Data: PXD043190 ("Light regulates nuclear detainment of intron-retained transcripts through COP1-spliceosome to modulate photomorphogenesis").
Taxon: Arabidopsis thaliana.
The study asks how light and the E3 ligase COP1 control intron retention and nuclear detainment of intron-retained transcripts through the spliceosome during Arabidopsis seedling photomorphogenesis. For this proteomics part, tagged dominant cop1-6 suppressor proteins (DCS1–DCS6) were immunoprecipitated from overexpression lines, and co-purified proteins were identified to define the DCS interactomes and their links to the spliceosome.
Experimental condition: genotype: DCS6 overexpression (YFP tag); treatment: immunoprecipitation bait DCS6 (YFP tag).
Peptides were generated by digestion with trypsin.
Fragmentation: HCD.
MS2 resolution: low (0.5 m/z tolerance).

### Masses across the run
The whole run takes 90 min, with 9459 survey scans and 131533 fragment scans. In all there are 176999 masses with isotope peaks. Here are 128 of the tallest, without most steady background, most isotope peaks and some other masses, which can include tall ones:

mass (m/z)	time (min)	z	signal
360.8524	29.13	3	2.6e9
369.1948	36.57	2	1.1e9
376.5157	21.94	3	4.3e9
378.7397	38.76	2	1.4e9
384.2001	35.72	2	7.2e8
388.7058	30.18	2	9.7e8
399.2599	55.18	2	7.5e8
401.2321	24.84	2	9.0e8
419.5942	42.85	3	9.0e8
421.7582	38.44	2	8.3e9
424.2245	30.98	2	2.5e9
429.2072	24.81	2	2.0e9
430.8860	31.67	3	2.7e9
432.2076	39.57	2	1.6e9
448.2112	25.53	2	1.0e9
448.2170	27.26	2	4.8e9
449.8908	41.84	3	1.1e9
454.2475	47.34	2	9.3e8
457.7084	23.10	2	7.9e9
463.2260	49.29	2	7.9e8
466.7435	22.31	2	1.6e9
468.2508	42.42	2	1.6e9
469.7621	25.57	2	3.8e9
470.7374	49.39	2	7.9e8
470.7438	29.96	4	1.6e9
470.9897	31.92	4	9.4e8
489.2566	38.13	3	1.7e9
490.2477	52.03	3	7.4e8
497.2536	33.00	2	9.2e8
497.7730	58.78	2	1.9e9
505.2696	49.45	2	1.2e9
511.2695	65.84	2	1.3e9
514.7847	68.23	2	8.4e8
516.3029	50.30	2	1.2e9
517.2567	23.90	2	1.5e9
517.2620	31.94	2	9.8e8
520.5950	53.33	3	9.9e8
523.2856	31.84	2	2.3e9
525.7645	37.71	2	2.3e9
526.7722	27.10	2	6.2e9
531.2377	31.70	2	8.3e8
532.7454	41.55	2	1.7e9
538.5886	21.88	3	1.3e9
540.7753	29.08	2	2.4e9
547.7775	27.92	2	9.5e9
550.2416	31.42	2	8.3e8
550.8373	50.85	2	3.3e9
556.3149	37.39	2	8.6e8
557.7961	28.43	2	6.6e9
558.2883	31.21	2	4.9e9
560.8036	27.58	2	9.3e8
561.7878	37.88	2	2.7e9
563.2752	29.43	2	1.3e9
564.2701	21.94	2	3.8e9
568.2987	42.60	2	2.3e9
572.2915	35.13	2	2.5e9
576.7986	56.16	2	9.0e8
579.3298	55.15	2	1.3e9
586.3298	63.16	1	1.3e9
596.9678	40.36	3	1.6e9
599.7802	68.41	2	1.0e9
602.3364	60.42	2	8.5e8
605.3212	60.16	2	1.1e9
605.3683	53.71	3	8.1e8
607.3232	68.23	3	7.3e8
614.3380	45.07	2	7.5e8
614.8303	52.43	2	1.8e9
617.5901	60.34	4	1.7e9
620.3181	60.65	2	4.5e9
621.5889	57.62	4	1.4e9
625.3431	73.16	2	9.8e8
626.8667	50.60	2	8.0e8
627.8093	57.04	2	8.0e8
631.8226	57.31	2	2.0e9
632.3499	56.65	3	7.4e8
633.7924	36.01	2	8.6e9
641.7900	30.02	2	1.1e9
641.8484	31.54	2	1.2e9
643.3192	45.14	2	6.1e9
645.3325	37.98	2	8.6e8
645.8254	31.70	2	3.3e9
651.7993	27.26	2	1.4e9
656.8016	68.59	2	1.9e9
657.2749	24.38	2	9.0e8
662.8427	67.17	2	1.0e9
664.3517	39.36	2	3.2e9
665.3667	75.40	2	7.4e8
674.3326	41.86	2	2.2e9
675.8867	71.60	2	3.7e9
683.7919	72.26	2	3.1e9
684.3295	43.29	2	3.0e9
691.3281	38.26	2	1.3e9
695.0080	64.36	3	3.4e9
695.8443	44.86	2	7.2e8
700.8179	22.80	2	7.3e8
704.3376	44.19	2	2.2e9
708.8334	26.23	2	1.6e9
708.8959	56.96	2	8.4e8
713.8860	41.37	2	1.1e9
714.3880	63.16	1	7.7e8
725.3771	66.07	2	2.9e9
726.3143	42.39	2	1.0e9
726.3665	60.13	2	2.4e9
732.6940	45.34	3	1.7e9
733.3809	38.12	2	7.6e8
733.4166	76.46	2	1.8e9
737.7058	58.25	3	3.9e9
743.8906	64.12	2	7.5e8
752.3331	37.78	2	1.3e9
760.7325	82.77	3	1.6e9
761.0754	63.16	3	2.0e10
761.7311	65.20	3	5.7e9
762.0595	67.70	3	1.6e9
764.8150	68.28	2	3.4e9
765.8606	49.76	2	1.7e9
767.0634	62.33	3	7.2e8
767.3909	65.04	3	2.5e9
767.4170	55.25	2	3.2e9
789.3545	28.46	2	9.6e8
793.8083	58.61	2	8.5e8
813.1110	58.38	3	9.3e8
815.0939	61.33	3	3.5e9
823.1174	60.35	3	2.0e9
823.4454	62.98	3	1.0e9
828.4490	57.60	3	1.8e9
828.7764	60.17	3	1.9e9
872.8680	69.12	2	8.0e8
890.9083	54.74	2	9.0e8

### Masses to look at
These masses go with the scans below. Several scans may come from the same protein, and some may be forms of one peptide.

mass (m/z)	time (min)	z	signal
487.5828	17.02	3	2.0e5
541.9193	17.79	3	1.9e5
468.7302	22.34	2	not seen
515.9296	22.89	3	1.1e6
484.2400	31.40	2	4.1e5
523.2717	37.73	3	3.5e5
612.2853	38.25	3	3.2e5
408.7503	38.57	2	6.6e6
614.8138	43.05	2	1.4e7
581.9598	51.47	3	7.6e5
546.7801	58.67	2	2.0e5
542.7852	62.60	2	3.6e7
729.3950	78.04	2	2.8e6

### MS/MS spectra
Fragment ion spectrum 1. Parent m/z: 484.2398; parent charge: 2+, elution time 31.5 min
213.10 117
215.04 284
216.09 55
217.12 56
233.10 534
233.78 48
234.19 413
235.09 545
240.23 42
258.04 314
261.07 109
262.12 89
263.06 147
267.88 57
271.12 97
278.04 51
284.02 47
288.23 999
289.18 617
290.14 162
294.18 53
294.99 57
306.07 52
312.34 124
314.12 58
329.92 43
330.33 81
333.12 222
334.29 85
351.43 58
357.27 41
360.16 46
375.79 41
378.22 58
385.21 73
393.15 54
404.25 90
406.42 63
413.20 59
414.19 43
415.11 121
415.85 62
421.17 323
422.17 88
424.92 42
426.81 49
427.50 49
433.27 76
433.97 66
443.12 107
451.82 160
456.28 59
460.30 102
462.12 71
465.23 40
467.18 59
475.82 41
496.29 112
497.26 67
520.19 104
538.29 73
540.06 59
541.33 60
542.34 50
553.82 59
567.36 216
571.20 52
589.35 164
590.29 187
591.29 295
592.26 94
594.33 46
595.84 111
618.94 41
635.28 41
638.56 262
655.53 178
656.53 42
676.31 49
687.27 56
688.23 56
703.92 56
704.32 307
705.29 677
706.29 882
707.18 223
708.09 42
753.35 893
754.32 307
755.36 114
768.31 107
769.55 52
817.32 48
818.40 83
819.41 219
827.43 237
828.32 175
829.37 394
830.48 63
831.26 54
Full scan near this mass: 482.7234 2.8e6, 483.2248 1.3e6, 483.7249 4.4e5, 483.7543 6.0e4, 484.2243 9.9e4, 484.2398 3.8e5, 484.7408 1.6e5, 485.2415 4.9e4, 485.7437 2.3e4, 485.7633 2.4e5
First choice: DVDAAYVSK
Reliability: high, 90%
Other candidates: -
What each peak is:
* 215.04 = b2
* 330.33 = b3
* 333.12 = y3
* 496.29 = y4
* 567.36 = y5
* 635.28 = b6
* 753.35 = y7
* 754.32 = y7 iso1

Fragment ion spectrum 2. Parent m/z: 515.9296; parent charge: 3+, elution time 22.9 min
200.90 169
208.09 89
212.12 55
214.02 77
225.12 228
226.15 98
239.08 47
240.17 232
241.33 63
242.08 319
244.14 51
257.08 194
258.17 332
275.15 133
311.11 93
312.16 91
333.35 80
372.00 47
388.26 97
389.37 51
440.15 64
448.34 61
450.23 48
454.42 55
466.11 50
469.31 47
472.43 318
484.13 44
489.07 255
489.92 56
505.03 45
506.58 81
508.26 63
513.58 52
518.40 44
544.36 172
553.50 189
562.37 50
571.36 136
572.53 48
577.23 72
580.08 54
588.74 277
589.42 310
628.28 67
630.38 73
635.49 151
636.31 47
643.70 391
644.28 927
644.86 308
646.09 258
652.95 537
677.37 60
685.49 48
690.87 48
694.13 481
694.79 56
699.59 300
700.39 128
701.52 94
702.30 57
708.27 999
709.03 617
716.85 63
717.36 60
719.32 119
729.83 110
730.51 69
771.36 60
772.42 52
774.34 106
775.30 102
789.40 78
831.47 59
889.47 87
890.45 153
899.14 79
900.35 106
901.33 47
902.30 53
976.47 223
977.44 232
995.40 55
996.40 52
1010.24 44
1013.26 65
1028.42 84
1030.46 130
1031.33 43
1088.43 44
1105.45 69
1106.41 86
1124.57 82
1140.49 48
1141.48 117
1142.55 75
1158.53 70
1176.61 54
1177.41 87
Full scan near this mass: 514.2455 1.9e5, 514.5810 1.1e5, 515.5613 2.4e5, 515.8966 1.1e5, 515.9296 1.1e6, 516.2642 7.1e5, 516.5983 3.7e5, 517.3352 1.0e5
First choice: LQQAESDKEEIQK
Reliability: very high, 99%
Other candidates: -
From: Transcription factor MYC3 (MYC3, Q9FIP9)
What each peak is:
* 214.02 = a2
* 225.12 = b2-NH3
* 242.08 = b2
* 257.08 = y2-H2O
* 275.15 = y2
* 388.26 = y3
* 489.07 = y8^2
* 544.36 = y9-H2O^2
* 553.50 = y9^2
* 588.74 = y10^2
* 628.28 = y5-H2O
* 652.95 = y11^2
* 716.85 = y12^2
* 774.34 = y6
* 889.47 = y7
* 900.35 = b8
* 901.33 = b8 iso1
* 976.47 = y8
* 1105.45 = y9
* 1176.61 = y10

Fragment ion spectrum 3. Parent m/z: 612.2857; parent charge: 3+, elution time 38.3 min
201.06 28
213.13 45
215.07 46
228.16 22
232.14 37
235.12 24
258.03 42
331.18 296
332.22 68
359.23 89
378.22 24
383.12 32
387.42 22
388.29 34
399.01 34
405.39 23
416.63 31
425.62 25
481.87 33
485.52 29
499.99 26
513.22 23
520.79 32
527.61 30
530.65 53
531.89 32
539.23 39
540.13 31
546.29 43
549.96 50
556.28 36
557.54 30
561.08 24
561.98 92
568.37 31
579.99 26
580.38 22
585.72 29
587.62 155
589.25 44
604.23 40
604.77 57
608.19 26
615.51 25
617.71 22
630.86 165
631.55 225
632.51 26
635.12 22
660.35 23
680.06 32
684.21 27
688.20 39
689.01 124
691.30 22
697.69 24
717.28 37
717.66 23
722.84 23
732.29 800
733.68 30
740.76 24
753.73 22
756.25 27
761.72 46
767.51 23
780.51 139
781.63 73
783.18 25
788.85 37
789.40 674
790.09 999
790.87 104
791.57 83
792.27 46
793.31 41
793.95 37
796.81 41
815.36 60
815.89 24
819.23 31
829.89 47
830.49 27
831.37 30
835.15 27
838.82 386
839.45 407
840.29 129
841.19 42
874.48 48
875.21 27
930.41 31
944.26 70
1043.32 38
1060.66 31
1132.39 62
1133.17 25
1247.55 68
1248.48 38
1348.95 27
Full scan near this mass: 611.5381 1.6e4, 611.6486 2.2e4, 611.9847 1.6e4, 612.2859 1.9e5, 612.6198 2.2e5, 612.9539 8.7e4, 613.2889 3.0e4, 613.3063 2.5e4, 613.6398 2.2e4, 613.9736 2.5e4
First choice: SAVDSDSLVEDRDDVGR
Reliability: very high, 99%
Other candidates: -
From: ABC transporter I family member 6, chloroplastic (ABCI6, Q9CAF5)
What each peak is:
* 232.14 = y2
* 258.03 = b3
* 331.18 = y3
* 359.23 = y6^2
* 587.62 = y10^2
* 630.86 = y11^2
* 717.28 = y6
* 732.29 = y13^2
* 780.51 = y14-H2O^2
* 789.40 = y14^2
* 838.82 = y15^2

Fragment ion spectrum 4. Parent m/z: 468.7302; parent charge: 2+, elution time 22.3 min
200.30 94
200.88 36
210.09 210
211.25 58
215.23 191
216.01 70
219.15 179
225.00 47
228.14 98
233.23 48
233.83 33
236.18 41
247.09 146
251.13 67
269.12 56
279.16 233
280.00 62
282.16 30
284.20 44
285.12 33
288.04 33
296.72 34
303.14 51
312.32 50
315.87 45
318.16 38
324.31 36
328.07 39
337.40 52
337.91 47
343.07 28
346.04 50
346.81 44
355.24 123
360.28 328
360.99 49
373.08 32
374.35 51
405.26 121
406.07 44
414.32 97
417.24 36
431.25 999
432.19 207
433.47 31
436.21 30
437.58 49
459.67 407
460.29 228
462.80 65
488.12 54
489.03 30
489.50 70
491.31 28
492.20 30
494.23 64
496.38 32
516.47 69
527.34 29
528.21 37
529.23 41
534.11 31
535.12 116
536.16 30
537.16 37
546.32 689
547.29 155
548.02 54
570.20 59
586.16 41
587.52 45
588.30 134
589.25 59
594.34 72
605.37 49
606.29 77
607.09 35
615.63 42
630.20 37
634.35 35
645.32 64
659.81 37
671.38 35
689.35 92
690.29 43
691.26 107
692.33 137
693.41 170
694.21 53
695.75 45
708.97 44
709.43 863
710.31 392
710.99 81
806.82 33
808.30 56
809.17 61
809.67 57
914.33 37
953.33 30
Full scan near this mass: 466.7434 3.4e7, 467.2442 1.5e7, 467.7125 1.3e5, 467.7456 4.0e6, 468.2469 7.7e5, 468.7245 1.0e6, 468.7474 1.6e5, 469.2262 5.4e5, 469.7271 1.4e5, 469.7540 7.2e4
First choice: QVYDAGQR
Reliability: very high, 99%
Other candidates: -
From: Pyridoxal phosphate homeostasis protein (At1g11930, Q944L8)
What each peak is:
* 200.30 = a2
* 210.09 = b2-H2O
* 228.14 = b2
* 303.14 = y2
* 355.24 = y6^2
* 360.28 = y3
* 414.32 = y4-NH3
* 431.25 = y4
* 432.19 = y4 iso1
* 459.67 = prec-H2O^2
* 546.32 = y5
* 547.29 = y5 iso1
* 634.35 = b6
* 691.26 = y6-H2O
* 692.33 = y6-NH3
* 709.43 = y6
* 710.31 = y6 iso1

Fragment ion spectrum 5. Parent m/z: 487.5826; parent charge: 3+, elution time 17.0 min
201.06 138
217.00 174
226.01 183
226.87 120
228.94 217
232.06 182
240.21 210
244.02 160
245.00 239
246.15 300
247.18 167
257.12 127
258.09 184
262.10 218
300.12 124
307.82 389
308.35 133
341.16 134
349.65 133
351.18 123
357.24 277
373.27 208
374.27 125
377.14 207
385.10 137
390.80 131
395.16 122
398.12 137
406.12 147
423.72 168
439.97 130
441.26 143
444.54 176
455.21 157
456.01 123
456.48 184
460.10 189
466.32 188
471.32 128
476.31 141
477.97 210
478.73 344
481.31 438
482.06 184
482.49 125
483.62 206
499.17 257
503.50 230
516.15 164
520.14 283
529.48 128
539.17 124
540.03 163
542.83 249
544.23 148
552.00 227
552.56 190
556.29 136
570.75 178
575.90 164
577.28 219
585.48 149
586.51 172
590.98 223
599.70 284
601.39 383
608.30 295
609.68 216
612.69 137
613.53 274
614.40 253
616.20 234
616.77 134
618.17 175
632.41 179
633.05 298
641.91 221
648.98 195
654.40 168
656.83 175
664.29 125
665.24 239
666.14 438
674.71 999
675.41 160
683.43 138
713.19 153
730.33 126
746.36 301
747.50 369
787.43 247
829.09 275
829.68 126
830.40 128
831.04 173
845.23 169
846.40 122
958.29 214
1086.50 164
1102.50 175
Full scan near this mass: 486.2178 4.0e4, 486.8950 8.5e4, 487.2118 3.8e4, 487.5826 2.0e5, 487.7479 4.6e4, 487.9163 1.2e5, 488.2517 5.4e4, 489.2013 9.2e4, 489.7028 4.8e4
First choice: IDRNNTDEKEVK
Reliability: very high, 99%
Other candidates: -
From: Protein SHORT ROOT IN SALT MEDIUM 1 (RSA1, F4IS91)
What each peak is:
* 246.15 = y2
* 499.17 = b4
* 503.50 = y4
* 632.41 = y5
* 674.71 = y11^2
* 747.50 = y6
* 1086.50 = b9

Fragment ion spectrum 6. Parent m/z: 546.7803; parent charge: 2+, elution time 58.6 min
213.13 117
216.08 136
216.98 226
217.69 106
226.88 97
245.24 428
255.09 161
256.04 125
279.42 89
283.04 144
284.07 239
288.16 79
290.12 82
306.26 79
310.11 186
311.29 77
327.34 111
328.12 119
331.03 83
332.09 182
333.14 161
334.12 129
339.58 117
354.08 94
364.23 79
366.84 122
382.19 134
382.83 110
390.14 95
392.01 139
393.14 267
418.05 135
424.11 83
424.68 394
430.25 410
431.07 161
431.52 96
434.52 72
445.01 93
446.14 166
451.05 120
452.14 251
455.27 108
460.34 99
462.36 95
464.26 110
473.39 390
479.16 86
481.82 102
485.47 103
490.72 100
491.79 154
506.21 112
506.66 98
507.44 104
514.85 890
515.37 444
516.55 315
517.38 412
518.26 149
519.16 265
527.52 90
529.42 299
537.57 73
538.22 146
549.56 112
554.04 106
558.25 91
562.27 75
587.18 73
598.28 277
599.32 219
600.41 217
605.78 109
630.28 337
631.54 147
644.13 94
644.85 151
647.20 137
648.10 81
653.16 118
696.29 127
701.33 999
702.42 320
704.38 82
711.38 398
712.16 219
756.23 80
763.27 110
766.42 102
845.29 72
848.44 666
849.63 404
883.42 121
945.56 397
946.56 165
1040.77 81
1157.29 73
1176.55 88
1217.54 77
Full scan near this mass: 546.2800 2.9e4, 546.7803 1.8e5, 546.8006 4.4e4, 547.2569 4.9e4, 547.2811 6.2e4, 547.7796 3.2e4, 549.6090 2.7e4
First choice: M(ox)PFAISPWK
Reliability: very high, 99%
Other candidates: -
From: Homeobox-DDT domain protein RLT1 (RLT1, F4HY56)
What each peak is:
* 216.98 = a2
* 245.24 = b2
* 364.23 = a3
* 392.01 = b3
* 424.68 = y7^2
* 430.25 = y3
* 431.07 = y3 iso1
* 473.39 = y8^2
* 517.38 = y4
* 518.26 = y4 iso1
* 558.25 = b5-H2O
* 630.28 = y5
* 701.33 = y6
* 702.42 = y6 iso1
* 848.44 = y7
* 849.63 = y7 iso1
* 945.56 = y8

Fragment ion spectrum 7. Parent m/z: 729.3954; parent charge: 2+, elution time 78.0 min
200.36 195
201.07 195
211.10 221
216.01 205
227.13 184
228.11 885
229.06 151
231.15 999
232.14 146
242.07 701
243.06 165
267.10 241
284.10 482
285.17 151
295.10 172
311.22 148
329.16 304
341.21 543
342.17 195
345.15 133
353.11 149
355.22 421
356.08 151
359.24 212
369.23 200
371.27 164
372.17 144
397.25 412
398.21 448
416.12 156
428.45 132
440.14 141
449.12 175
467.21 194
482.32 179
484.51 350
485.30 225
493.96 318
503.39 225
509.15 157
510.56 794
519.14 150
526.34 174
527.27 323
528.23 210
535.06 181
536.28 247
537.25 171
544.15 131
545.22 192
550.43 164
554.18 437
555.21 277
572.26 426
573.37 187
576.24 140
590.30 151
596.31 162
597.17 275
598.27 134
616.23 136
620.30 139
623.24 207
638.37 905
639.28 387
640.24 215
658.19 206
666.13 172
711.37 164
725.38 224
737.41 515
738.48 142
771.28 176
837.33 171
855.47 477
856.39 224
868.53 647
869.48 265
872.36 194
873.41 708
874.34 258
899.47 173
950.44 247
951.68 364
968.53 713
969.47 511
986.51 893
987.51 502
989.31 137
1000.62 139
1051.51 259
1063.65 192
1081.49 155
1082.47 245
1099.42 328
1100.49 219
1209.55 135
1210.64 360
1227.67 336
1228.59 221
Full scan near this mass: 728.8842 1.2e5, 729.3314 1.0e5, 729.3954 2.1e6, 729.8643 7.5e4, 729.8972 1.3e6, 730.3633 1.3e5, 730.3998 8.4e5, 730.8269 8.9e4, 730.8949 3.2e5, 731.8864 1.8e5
First choice: LNTSSSPGELLQVL
Reliability: very high, 99%
Other candidates: -
From: Homeobox-DDT domain protein RLT1 (RLT1, F4HY56)
What each peak is:
* 211.10 = b2-NH3
* 228.11 = b2
* 231.15 = y2
* 311.22 = b3-H2O
* 329.16 = b3
* 341.21 = y3-H2O
* 359.24 = y3
* 398.21 = b4-H2O
* 416.12 = b4
* 503.39 = b5
* 572.26 = b6-H2O
* 573.37 = b6-H2O iso1
* 590.30 = b6
* 868.53 = y8
* 869.48 = y8 iso1
* 873.41 = b9
* 874.34 = b9 iso1
* 968.53 = b10-H2O
* 969.47 = b10-H2O iso1
* 986.51 = b10
* 987.51 = b10 iso1
* 1081.49 = b11-H2O
* 1099.42 = b11
* 1100.49 = b11 iso1
* 1209.55 = b12-H2O
* 1210.64 = b12-NH3
* 1227.67 = b12
* 1228.59 = b12 iso1

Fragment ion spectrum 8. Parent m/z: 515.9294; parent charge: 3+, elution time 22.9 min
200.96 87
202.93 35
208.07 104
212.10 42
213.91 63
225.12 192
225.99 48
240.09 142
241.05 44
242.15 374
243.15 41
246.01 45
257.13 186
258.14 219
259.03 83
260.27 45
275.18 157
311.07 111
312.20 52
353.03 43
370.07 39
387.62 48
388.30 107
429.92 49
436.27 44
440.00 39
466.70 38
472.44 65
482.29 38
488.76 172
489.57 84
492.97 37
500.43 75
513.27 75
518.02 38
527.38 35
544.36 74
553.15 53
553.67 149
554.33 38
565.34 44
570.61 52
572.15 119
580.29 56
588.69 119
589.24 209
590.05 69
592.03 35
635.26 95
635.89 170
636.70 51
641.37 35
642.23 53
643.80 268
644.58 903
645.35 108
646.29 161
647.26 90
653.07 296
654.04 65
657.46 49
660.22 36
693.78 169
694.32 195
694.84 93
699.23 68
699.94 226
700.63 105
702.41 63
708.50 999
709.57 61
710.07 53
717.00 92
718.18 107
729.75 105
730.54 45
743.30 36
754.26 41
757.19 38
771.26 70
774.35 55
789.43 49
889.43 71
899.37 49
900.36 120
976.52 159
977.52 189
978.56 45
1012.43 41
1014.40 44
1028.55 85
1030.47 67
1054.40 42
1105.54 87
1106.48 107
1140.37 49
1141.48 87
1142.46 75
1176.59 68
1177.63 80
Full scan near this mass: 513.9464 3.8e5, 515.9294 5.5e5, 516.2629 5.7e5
The same precursor as scan 2 and at about the same time. The peaks in common include scan 2's y8, y8^2, y9, y9^2, y10, y10^2, y11^2 and y12^2.
First choice: LQQAESDKEEIQK
Reliability: very high, 99%
Other candidates: -
From: Transcription factor MYC3 (MYC3, Q9FIP9)
What each peak is:
* 225.12 = b2-NH3
* 242.15 = b2
* 257.13 = y2-H2O
* 258.14 = y2-NH3
* 275.18 = y2
* 388.30 = y3
* 488.76 = y8^2
* 553.67 = y9^2
* 589.24 = y10^2
* 643.80 = y11-H2O^2
* 646.29 = y5
* 647.26 = y5 iso1
* 653.07 = y11^2
* 657.46 = b6
* 700.63 = b12^2
* 717.00 = y12^2
* 774.35 = y6
* 889.43 = y7
* 900.36 = b8
* 976.52 = y8
* 1105.54 = y9
* 1141.48 = b10-NH3
* 1142.46 = b10-NH3 iso1
* 1176.59 = y10

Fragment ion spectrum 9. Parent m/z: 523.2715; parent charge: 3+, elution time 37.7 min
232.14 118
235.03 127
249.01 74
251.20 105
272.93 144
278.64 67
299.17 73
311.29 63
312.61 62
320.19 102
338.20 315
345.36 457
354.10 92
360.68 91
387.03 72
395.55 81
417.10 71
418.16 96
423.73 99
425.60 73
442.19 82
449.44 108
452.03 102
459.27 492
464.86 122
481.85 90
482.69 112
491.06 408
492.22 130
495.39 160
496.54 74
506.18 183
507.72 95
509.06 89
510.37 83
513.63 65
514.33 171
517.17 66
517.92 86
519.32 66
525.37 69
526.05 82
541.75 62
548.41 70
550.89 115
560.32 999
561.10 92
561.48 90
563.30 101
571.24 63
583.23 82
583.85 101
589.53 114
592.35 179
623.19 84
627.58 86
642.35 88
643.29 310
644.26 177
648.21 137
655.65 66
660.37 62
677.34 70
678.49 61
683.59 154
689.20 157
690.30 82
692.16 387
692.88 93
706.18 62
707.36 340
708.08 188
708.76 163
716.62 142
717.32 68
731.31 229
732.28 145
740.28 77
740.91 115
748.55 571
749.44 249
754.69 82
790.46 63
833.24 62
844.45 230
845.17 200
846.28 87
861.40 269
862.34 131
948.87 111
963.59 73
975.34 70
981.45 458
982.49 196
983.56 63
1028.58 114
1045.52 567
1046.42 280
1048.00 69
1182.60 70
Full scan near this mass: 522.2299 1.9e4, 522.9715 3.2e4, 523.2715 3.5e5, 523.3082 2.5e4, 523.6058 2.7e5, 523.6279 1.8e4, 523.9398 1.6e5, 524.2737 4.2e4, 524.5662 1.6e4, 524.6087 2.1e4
First choice: ANSLHPGAIM(ox)TNLGR
Reliability: very high, 99%
Other candidates: -
From: Short-chain dehydrogenase TIC 32, chloroplastic (TIC32, A2RVM0)
What each peak is:
* 232.14 = y2
* 345.36 = y3
* 459.27 = y4
* 560.32 = y5
* 677.34 = b7
* 692.16 = y13^2
* 707.36 = y6
* 748.55 = y14^2 or b8
* 861.40 = b9
* 862.34 = b9 iso1
* 1045.52 = y10
* 1046.42 = y10 iso1
* 1182.60 = y11

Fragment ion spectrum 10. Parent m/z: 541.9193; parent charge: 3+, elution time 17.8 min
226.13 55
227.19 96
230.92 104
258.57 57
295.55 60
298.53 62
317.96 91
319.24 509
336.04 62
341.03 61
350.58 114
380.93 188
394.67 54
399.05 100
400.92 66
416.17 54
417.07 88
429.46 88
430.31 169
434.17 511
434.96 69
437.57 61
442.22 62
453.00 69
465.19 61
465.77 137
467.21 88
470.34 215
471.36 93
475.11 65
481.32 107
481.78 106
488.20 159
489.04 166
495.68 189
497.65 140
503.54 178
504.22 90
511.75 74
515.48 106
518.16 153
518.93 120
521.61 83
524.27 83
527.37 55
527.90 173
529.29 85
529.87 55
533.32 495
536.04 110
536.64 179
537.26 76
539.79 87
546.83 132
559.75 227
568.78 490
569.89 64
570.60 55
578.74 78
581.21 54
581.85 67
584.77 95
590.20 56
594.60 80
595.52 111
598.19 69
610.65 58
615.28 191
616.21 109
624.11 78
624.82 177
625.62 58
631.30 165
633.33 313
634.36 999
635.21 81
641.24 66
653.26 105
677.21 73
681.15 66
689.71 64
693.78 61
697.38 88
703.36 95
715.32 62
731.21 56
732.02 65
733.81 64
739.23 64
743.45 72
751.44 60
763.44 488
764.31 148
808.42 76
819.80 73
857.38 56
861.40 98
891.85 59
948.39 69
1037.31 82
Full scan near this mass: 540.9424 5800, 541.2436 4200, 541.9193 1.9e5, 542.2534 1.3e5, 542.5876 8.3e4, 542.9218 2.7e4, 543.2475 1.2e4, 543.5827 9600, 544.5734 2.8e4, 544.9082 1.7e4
First choice: DDKETSGKETVDGSR
Reliability: very high, 99%
Other candidates: -
From: Protein SHORT ROOT IN SALT MEDIUM 1 (RSA1, F4IS91)
What each peak is:
* 319.24 = y3
* 434.17 = y4
* 488.20 = b4
* 495.68 = b9^2
* 533.32 = y5
* 536.04 = prec-H2O^3
* 568.78 = y11^2
* 633.33 = y12^2
* 634.36 = y6
* 635.21 = y6 iso1
* 653.26 = b12^2
* 697.38 = y13^2
* 715.32 = b7-H2O
* 763.44 = y7
* 764.31 = y7 iso1
* 861.40 = b8

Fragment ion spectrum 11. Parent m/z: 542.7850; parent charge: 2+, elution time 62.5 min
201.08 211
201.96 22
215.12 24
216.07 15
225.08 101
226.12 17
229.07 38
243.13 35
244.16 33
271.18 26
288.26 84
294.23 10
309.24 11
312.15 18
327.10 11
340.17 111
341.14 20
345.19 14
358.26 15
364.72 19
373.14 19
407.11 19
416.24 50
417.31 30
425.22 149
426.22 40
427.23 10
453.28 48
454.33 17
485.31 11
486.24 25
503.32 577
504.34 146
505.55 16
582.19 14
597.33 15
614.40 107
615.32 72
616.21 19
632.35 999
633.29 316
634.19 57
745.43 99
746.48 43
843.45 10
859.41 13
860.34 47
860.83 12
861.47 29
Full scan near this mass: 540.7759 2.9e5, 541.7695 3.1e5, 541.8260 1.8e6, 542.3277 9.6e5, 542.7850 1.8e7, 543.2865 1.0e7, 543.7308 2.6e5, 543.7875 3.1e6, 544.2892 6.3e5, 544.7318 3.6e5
First choice: HSDLEASVVK
Reliability: very high, 99%
Other candidates: -
From: Transcription factor MYC3 (MYC3, Q9FIP9) (or a close relative)
What each peak is:
* 225.08 = b2
* 229.07 = y2-NH3
* 243.13 = y5-H2O^2
* 340.17 = b3
* 425.22 = a4
* 453.28 = b4
* 454.33 = b4 iso1
* 486.24 = y5-NH3
* 503.32 = y5
* 504.34 = y5 iso1
* 614.40 = y6-H2O
* 632.35 = y6
* 633.29 = y6 iso1
* 745.43 = y7
* 746.48 = y7 iso1
* 860.34 = y8

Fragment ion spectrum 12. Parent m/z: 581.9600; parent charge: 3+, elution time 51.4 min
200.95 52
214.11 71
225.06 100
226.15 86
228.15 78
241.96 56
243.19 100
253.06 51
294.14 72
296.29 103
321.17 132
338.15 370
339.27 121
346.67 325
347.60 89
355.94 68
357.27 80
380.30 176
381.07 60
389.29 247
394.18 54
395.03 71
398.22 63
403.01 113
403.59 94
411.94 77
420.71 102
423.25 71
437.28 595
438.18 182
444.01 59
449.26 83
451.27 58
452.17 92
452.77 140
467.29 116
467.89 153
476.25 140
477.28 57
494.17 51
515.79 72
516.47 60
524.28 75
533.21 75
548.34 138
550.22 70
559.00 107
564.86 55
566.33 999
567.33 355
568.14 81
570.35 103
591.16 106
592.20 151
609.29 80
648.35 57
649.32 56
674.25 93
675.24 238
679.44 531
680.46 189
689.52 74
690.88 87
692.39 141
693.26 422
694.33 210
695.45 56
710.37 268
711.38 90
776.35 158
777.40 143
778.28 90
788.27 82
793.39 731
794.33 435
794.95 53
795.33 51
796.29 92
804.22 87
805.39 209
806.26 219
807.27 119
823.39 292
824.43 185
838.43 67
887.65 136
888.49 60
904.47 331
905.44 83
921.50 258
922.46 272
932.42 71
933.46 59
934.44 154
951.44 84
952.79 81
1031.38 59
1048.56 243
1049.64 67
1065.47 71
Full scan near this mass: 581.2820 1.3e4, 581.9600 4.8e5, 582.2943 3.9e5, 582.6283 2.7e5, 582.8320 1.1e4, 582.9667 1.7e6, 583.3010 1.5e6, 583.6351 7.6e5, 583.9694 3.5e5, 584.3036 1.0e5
First choice: QLDHDTLQNLEVYR
Reliability: very high, 99%
Other candidates: -
From: Homeobox-DDT domain protein RLT1 (RLT1, F4HY56)
What each peak is:
* 214.11 = a2
* 321.17 = y2-NH3
* 338.15 = y2
* 357.27 = b3
* 437.28 = y3
* 438.18 = y3 iso1
* 467.29 = b8-H2O^2
* 476.25 = b8^2 or b4-H2O
* 494.17 = b4
* 548.34 = y4-H2O
* 566.33 = y4
* 567.33 = y4 iso1
* 609.29 = b5
* 679.44 = y5
* 680.46 = y5 iso1
* 693.26 = b6-NH3
* 710.37 = b6
* 711.38 = b6 iso1
* 793.39 = y6
* 794.33 = y6 iso1
* 805.39 = b7-H2O
* 823.39 = b7
* 824.43 = b7 iso1
* 921.50 = y7
* 951.44 = b8
* 1065.47 = b9

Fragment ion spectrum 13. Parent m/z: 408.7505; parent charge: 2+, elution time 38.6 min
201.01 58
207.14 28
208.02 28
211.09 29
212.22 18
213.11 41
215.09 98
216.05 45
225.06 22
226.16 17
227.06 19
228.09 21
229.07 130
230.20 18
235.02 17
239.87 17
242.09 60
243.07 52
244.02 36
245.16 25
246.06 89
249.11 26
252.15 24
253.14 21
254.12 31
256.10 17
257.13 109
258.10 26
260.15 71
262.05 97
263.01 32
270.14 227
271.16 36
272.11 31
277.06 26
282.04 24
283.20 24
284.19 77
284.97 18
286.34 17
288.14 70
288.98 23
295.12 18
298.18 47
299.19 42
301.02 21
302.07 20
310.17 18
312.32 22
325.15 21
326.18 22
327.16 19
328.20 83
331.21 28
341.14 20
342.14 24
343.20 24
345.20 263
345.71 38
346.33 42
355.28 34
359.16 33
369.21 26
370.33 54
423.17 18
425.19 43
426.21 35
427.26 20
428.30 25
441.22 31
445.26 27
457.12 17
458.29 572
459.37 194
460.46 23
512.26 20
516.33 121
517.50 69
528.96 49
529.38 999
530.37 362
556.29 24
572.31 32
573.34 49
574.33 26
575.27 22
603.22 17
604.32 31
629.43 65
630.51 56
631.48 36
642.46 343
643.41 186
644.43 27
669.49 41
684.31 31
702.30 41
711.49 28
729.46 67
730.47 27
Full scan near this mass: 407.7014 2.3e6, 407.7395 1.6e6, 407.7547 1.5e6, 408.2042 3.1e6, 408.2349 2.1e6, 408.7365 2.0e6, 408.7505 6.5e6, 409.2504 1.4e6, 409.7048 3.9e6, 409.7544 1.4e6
First choice: SKEIAIR
Reliability: low, 50%
Other candidates: -
What each peak is:
* 270.14 = y2-H2O
* 288.14 = y2
* 328.20 = b3-NH3
* 345.20 = b3
* 359.16 = y3
* 441.22 = b4-NH3
* 458.29 = b4
* 459.37 = b4 iso1
* 512.26 = b5-NH3
* 529.38 = b5
* 530.37 = b5 iso1
* 642.46 = b6
* 643.41 = b6 iso1
* 711.49 = y6-H2O
* 729.46 = y6
* 730.47 = y6 iso1

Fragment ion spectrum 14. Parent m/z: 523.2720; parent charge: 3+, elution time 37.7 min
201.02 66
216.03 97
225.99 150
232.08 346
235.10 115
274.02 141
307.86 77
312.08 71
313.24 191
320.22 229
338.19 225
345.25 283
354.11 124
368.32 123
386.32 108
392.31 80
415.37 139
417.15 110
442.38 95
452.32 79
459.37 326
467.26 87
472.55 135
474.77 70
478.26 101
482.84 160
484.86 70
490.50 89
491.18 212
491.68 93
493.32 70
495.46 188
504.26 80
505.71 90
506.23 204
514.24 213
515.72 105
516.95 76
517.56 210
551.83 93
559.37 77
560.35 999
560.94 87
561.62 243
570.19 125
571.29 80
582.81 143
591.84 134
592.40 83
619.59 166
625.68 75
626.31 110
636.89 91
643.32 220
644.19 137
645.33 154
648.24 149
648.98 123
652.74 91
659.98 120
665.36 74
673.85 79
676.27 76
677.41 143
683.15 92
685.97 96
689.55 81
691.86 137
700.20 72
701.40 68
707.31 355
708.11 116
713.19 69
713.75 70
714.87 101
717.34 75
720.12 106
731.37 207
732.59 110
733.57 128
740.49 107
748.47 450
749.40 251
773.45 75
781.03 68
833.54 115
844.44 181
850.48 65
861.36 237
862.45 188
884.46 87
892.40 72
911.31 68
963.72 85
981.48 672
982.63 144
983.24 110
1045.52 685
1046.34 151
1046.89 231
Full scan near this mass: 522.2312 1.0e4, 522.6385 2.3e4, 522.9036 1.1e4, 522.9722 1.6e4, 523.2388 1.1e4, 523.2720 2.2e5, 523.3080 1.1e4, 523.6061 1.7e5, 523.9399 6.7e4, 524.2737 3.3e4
The same precursor as scan 9 and at about the same time. Shared peaks include scan 9's b9, y2, y3, y4, y5, y6, y10 and y13^2.
First choice: ANSLHPGAIM(ox)TNLGR
Reliability: very high, 99%
Other candidates: -
From: Short-chain dehydrogenase TIC 32, chloroplastic (TIC32, A2RVM0)
What each peak is:
* 232.08 = y2
* 345.25 = y3
* 386.32 = b4
* 459.37 = y4
* 474.77 = y9^2
* 506.23 = b5-NH3
* 517.56 = prec-H2O^3
* 560.35 = y5
* 591.84 = y11^2
* 677.41 = b7
* 691.86 = y13^2
* 707.31 = y6
* 708.11 = y6 iso1
* 748.47 = b8
* 749.40 = b8 iso1
* 861.36 = b9
* 1045.52 = y10
* 1046.34 = y10 iso1

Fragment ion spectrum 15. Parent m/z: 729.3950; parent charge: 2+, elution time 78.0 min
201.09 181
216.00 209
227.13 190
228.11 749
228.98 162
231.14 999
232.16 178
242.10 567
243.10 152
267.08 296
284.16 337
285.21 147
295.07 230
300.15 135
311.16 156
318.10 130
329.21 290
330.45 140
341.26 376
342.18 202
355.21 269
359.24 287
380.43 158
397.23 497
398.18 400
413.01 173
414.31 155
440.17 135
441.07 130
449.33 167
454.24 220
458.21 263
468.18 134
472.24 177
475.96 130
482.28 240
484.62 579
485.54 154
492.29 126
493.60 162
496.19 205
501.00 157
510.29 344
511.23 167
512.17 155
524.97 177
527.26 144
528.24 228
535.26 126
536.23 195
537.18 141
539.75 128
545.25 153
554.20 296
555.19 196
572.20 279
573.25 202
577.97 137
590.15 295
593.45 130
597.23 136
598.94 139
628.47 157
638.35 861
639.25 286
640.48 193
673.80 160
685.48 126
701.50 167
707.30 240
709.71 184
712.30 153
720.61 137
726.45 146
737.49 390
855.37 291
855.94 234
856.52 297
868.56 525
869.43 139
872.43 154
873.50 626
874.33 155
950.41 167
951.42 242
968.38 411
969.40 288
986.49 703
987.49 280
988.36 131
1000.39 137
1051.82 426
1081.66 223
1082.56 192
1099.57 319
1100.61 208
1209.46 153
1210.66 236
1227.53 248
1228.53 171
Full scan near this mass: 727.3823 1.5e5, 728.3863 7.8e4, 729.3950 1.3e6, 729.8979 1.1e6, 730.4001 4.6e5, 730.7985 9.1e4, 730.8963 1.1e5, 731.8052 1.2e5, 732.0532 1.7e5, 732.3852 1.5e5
Same precursor as scan 7 and at about the same time. Recurring here: that scan's b3, b6, b9, b10, b11, y2, y3 and y8.
First choice: LNTSSSPGELLQVL
Reliability: very high, 99%
Other candidates: -
From: Homeobox-DDT domain protein RLT1 (RLT1, F4HY56)
What each peak is:
* 228.11 = b2
* 231.14 = y2
* 311.16 = b3-H2O
* 329.21 = b3
* 341.26 = y3-H2O
* 359.24 = y3
* 472.24 = y4
* 572.20 = b6-H2O
* 590.15 = b6
* 720.61 = prec-H2O^2
* 855.37 = b9-H2O
* 868.56 = y8
* 869.43 = y8 iso1
* 873.50 = b9
* 874.33 = b9 iso1
* 986.49 = b10
* 987.49 = b10 iso1
* 1099.57 = b11
* 1100.61 = b11 iso1

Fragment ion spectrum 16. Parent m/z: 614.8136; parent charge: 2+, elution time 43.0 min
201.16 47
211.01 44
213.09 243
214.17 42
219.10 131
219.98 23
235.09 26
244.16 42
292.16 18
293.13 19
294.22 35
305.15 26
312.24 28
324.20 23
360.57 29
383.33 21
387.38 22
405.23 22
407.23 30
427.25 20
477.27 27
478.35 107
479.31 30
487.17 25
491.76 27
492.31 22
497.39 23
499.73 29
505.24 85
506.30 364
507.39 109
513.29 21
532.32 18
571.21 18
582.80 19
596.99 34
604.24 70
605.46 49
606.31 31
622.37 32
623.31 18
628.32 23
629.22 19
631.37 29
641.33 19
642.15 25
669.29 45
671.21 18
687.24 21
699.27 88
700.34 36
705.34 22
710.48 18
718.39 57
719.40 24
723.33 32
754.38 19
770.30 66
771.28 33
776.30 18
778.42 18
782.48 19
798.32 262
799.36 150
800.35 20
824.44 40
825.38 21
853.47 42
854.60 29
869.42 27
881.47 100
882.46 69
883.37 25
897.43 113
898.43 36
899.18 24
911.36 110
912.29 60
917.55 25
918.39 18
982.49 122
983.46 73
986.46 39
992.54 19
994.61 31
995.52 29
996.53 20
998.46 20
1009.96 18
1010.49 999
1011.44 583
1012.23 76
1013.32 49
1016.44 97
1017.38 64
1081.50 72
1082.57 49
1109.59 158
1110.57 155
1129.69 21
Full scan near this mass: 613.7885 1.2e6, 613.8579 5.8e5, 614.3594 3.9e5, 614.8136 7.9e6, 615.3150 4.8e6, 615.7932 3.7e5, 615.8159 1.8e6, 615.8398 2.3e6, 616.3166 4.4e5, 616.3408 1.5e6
First choice: VLVGHPDYEVT
Reliability: very high, 99%
Other candidates: -
From: ABC transporter I family member 6, chloroplastic (ABCI6, Q9CAF5)
What each peak is:
* 201.16 = y2-H2O
* 213.09 = b2
* 219.10 = y2
* 294.22 = b3-H2O
* 312.24 = b3
* 478.35 = a5
* 506.30 = b5
* 507.39 = b5 iso1
* 705.34 = y6-H2O
* 718.39 = b7
* 719.40 = b7 iso1
* 723.33 = y6
* 853.47 = a8
* 881.47 = b8
* 882.46 = b8 iso1
* 982.49 = a9
* 998.46 = y9-H2O
* 1010.49 = b9
* 1011.44 = b9 iso1
* 1016.44 = y9
* 1017.38 = y9 iso1
* 1109.59 = b10

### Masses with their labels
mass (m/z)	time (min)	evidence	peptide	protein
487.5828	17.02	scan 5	IDRNNTDEKEVK	RSA1
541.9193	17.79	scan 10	DDKETSGKETVDGSR	RSA1
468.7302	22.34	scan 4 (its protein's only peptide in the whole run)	QVYDAGQR	Pyridoxal phosphate homeostasis protein (Q944L8) (rests on one peptide)
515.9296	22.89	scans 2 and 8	LQQAESDKEEIQK	MYC3
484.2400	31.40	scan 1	DVDAAYVSK	-
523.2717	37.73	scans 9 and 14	ANSLHPGAIM(ox)TNLGR	TIC32
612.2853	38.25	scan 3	SAVDSDSLVEDRDDVGR	ABCI6
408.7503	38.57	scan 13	SKEIAIR (uncertain)	-
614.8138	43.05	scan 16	VLVGHPDYEVT	ABCI6
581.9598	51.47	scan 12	QLDHDTLQNLEVYR	RLT1
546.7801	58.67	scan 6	M(ox)PFAISPWK	RLT1
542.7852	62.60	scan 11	HSDLEASVVK	MYC3 (or a close relative)
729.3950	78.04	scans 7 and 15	LNTSSSPGELLQVL	RLT1

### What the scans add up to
- Scans 2, 8 and 11: 2 peptides of Transcription factor MYC3 (MYC3, Q9FIP9). These scans cover residues 378-387 and 464-476 of its 592 residues. 1 of the peptides could also come from a close relative.
- Scans 3 and 16: 2 peptides of ABC transporter I family member 6, chloroplastic (ABCI6, Q9CAF5). These scans cover residues 72-88 and 138-148 of its 338 residues.
- Scans 5 and 10: 2 peptides of Protein SHORT ROOT IN SALT MEDIUM 1 (RSA1, F4IS91). These scans cover residues 946-957 and 1108-1122 of its 1340 residues.
- Scans 6, 7, 12 and 15: 3 peptides of Homeobox-DDT domain protein RLT1 (RLT1, F4HY56). These scans cover residues 510-523, 538-546 and 1356-1369 of its 1705 residues.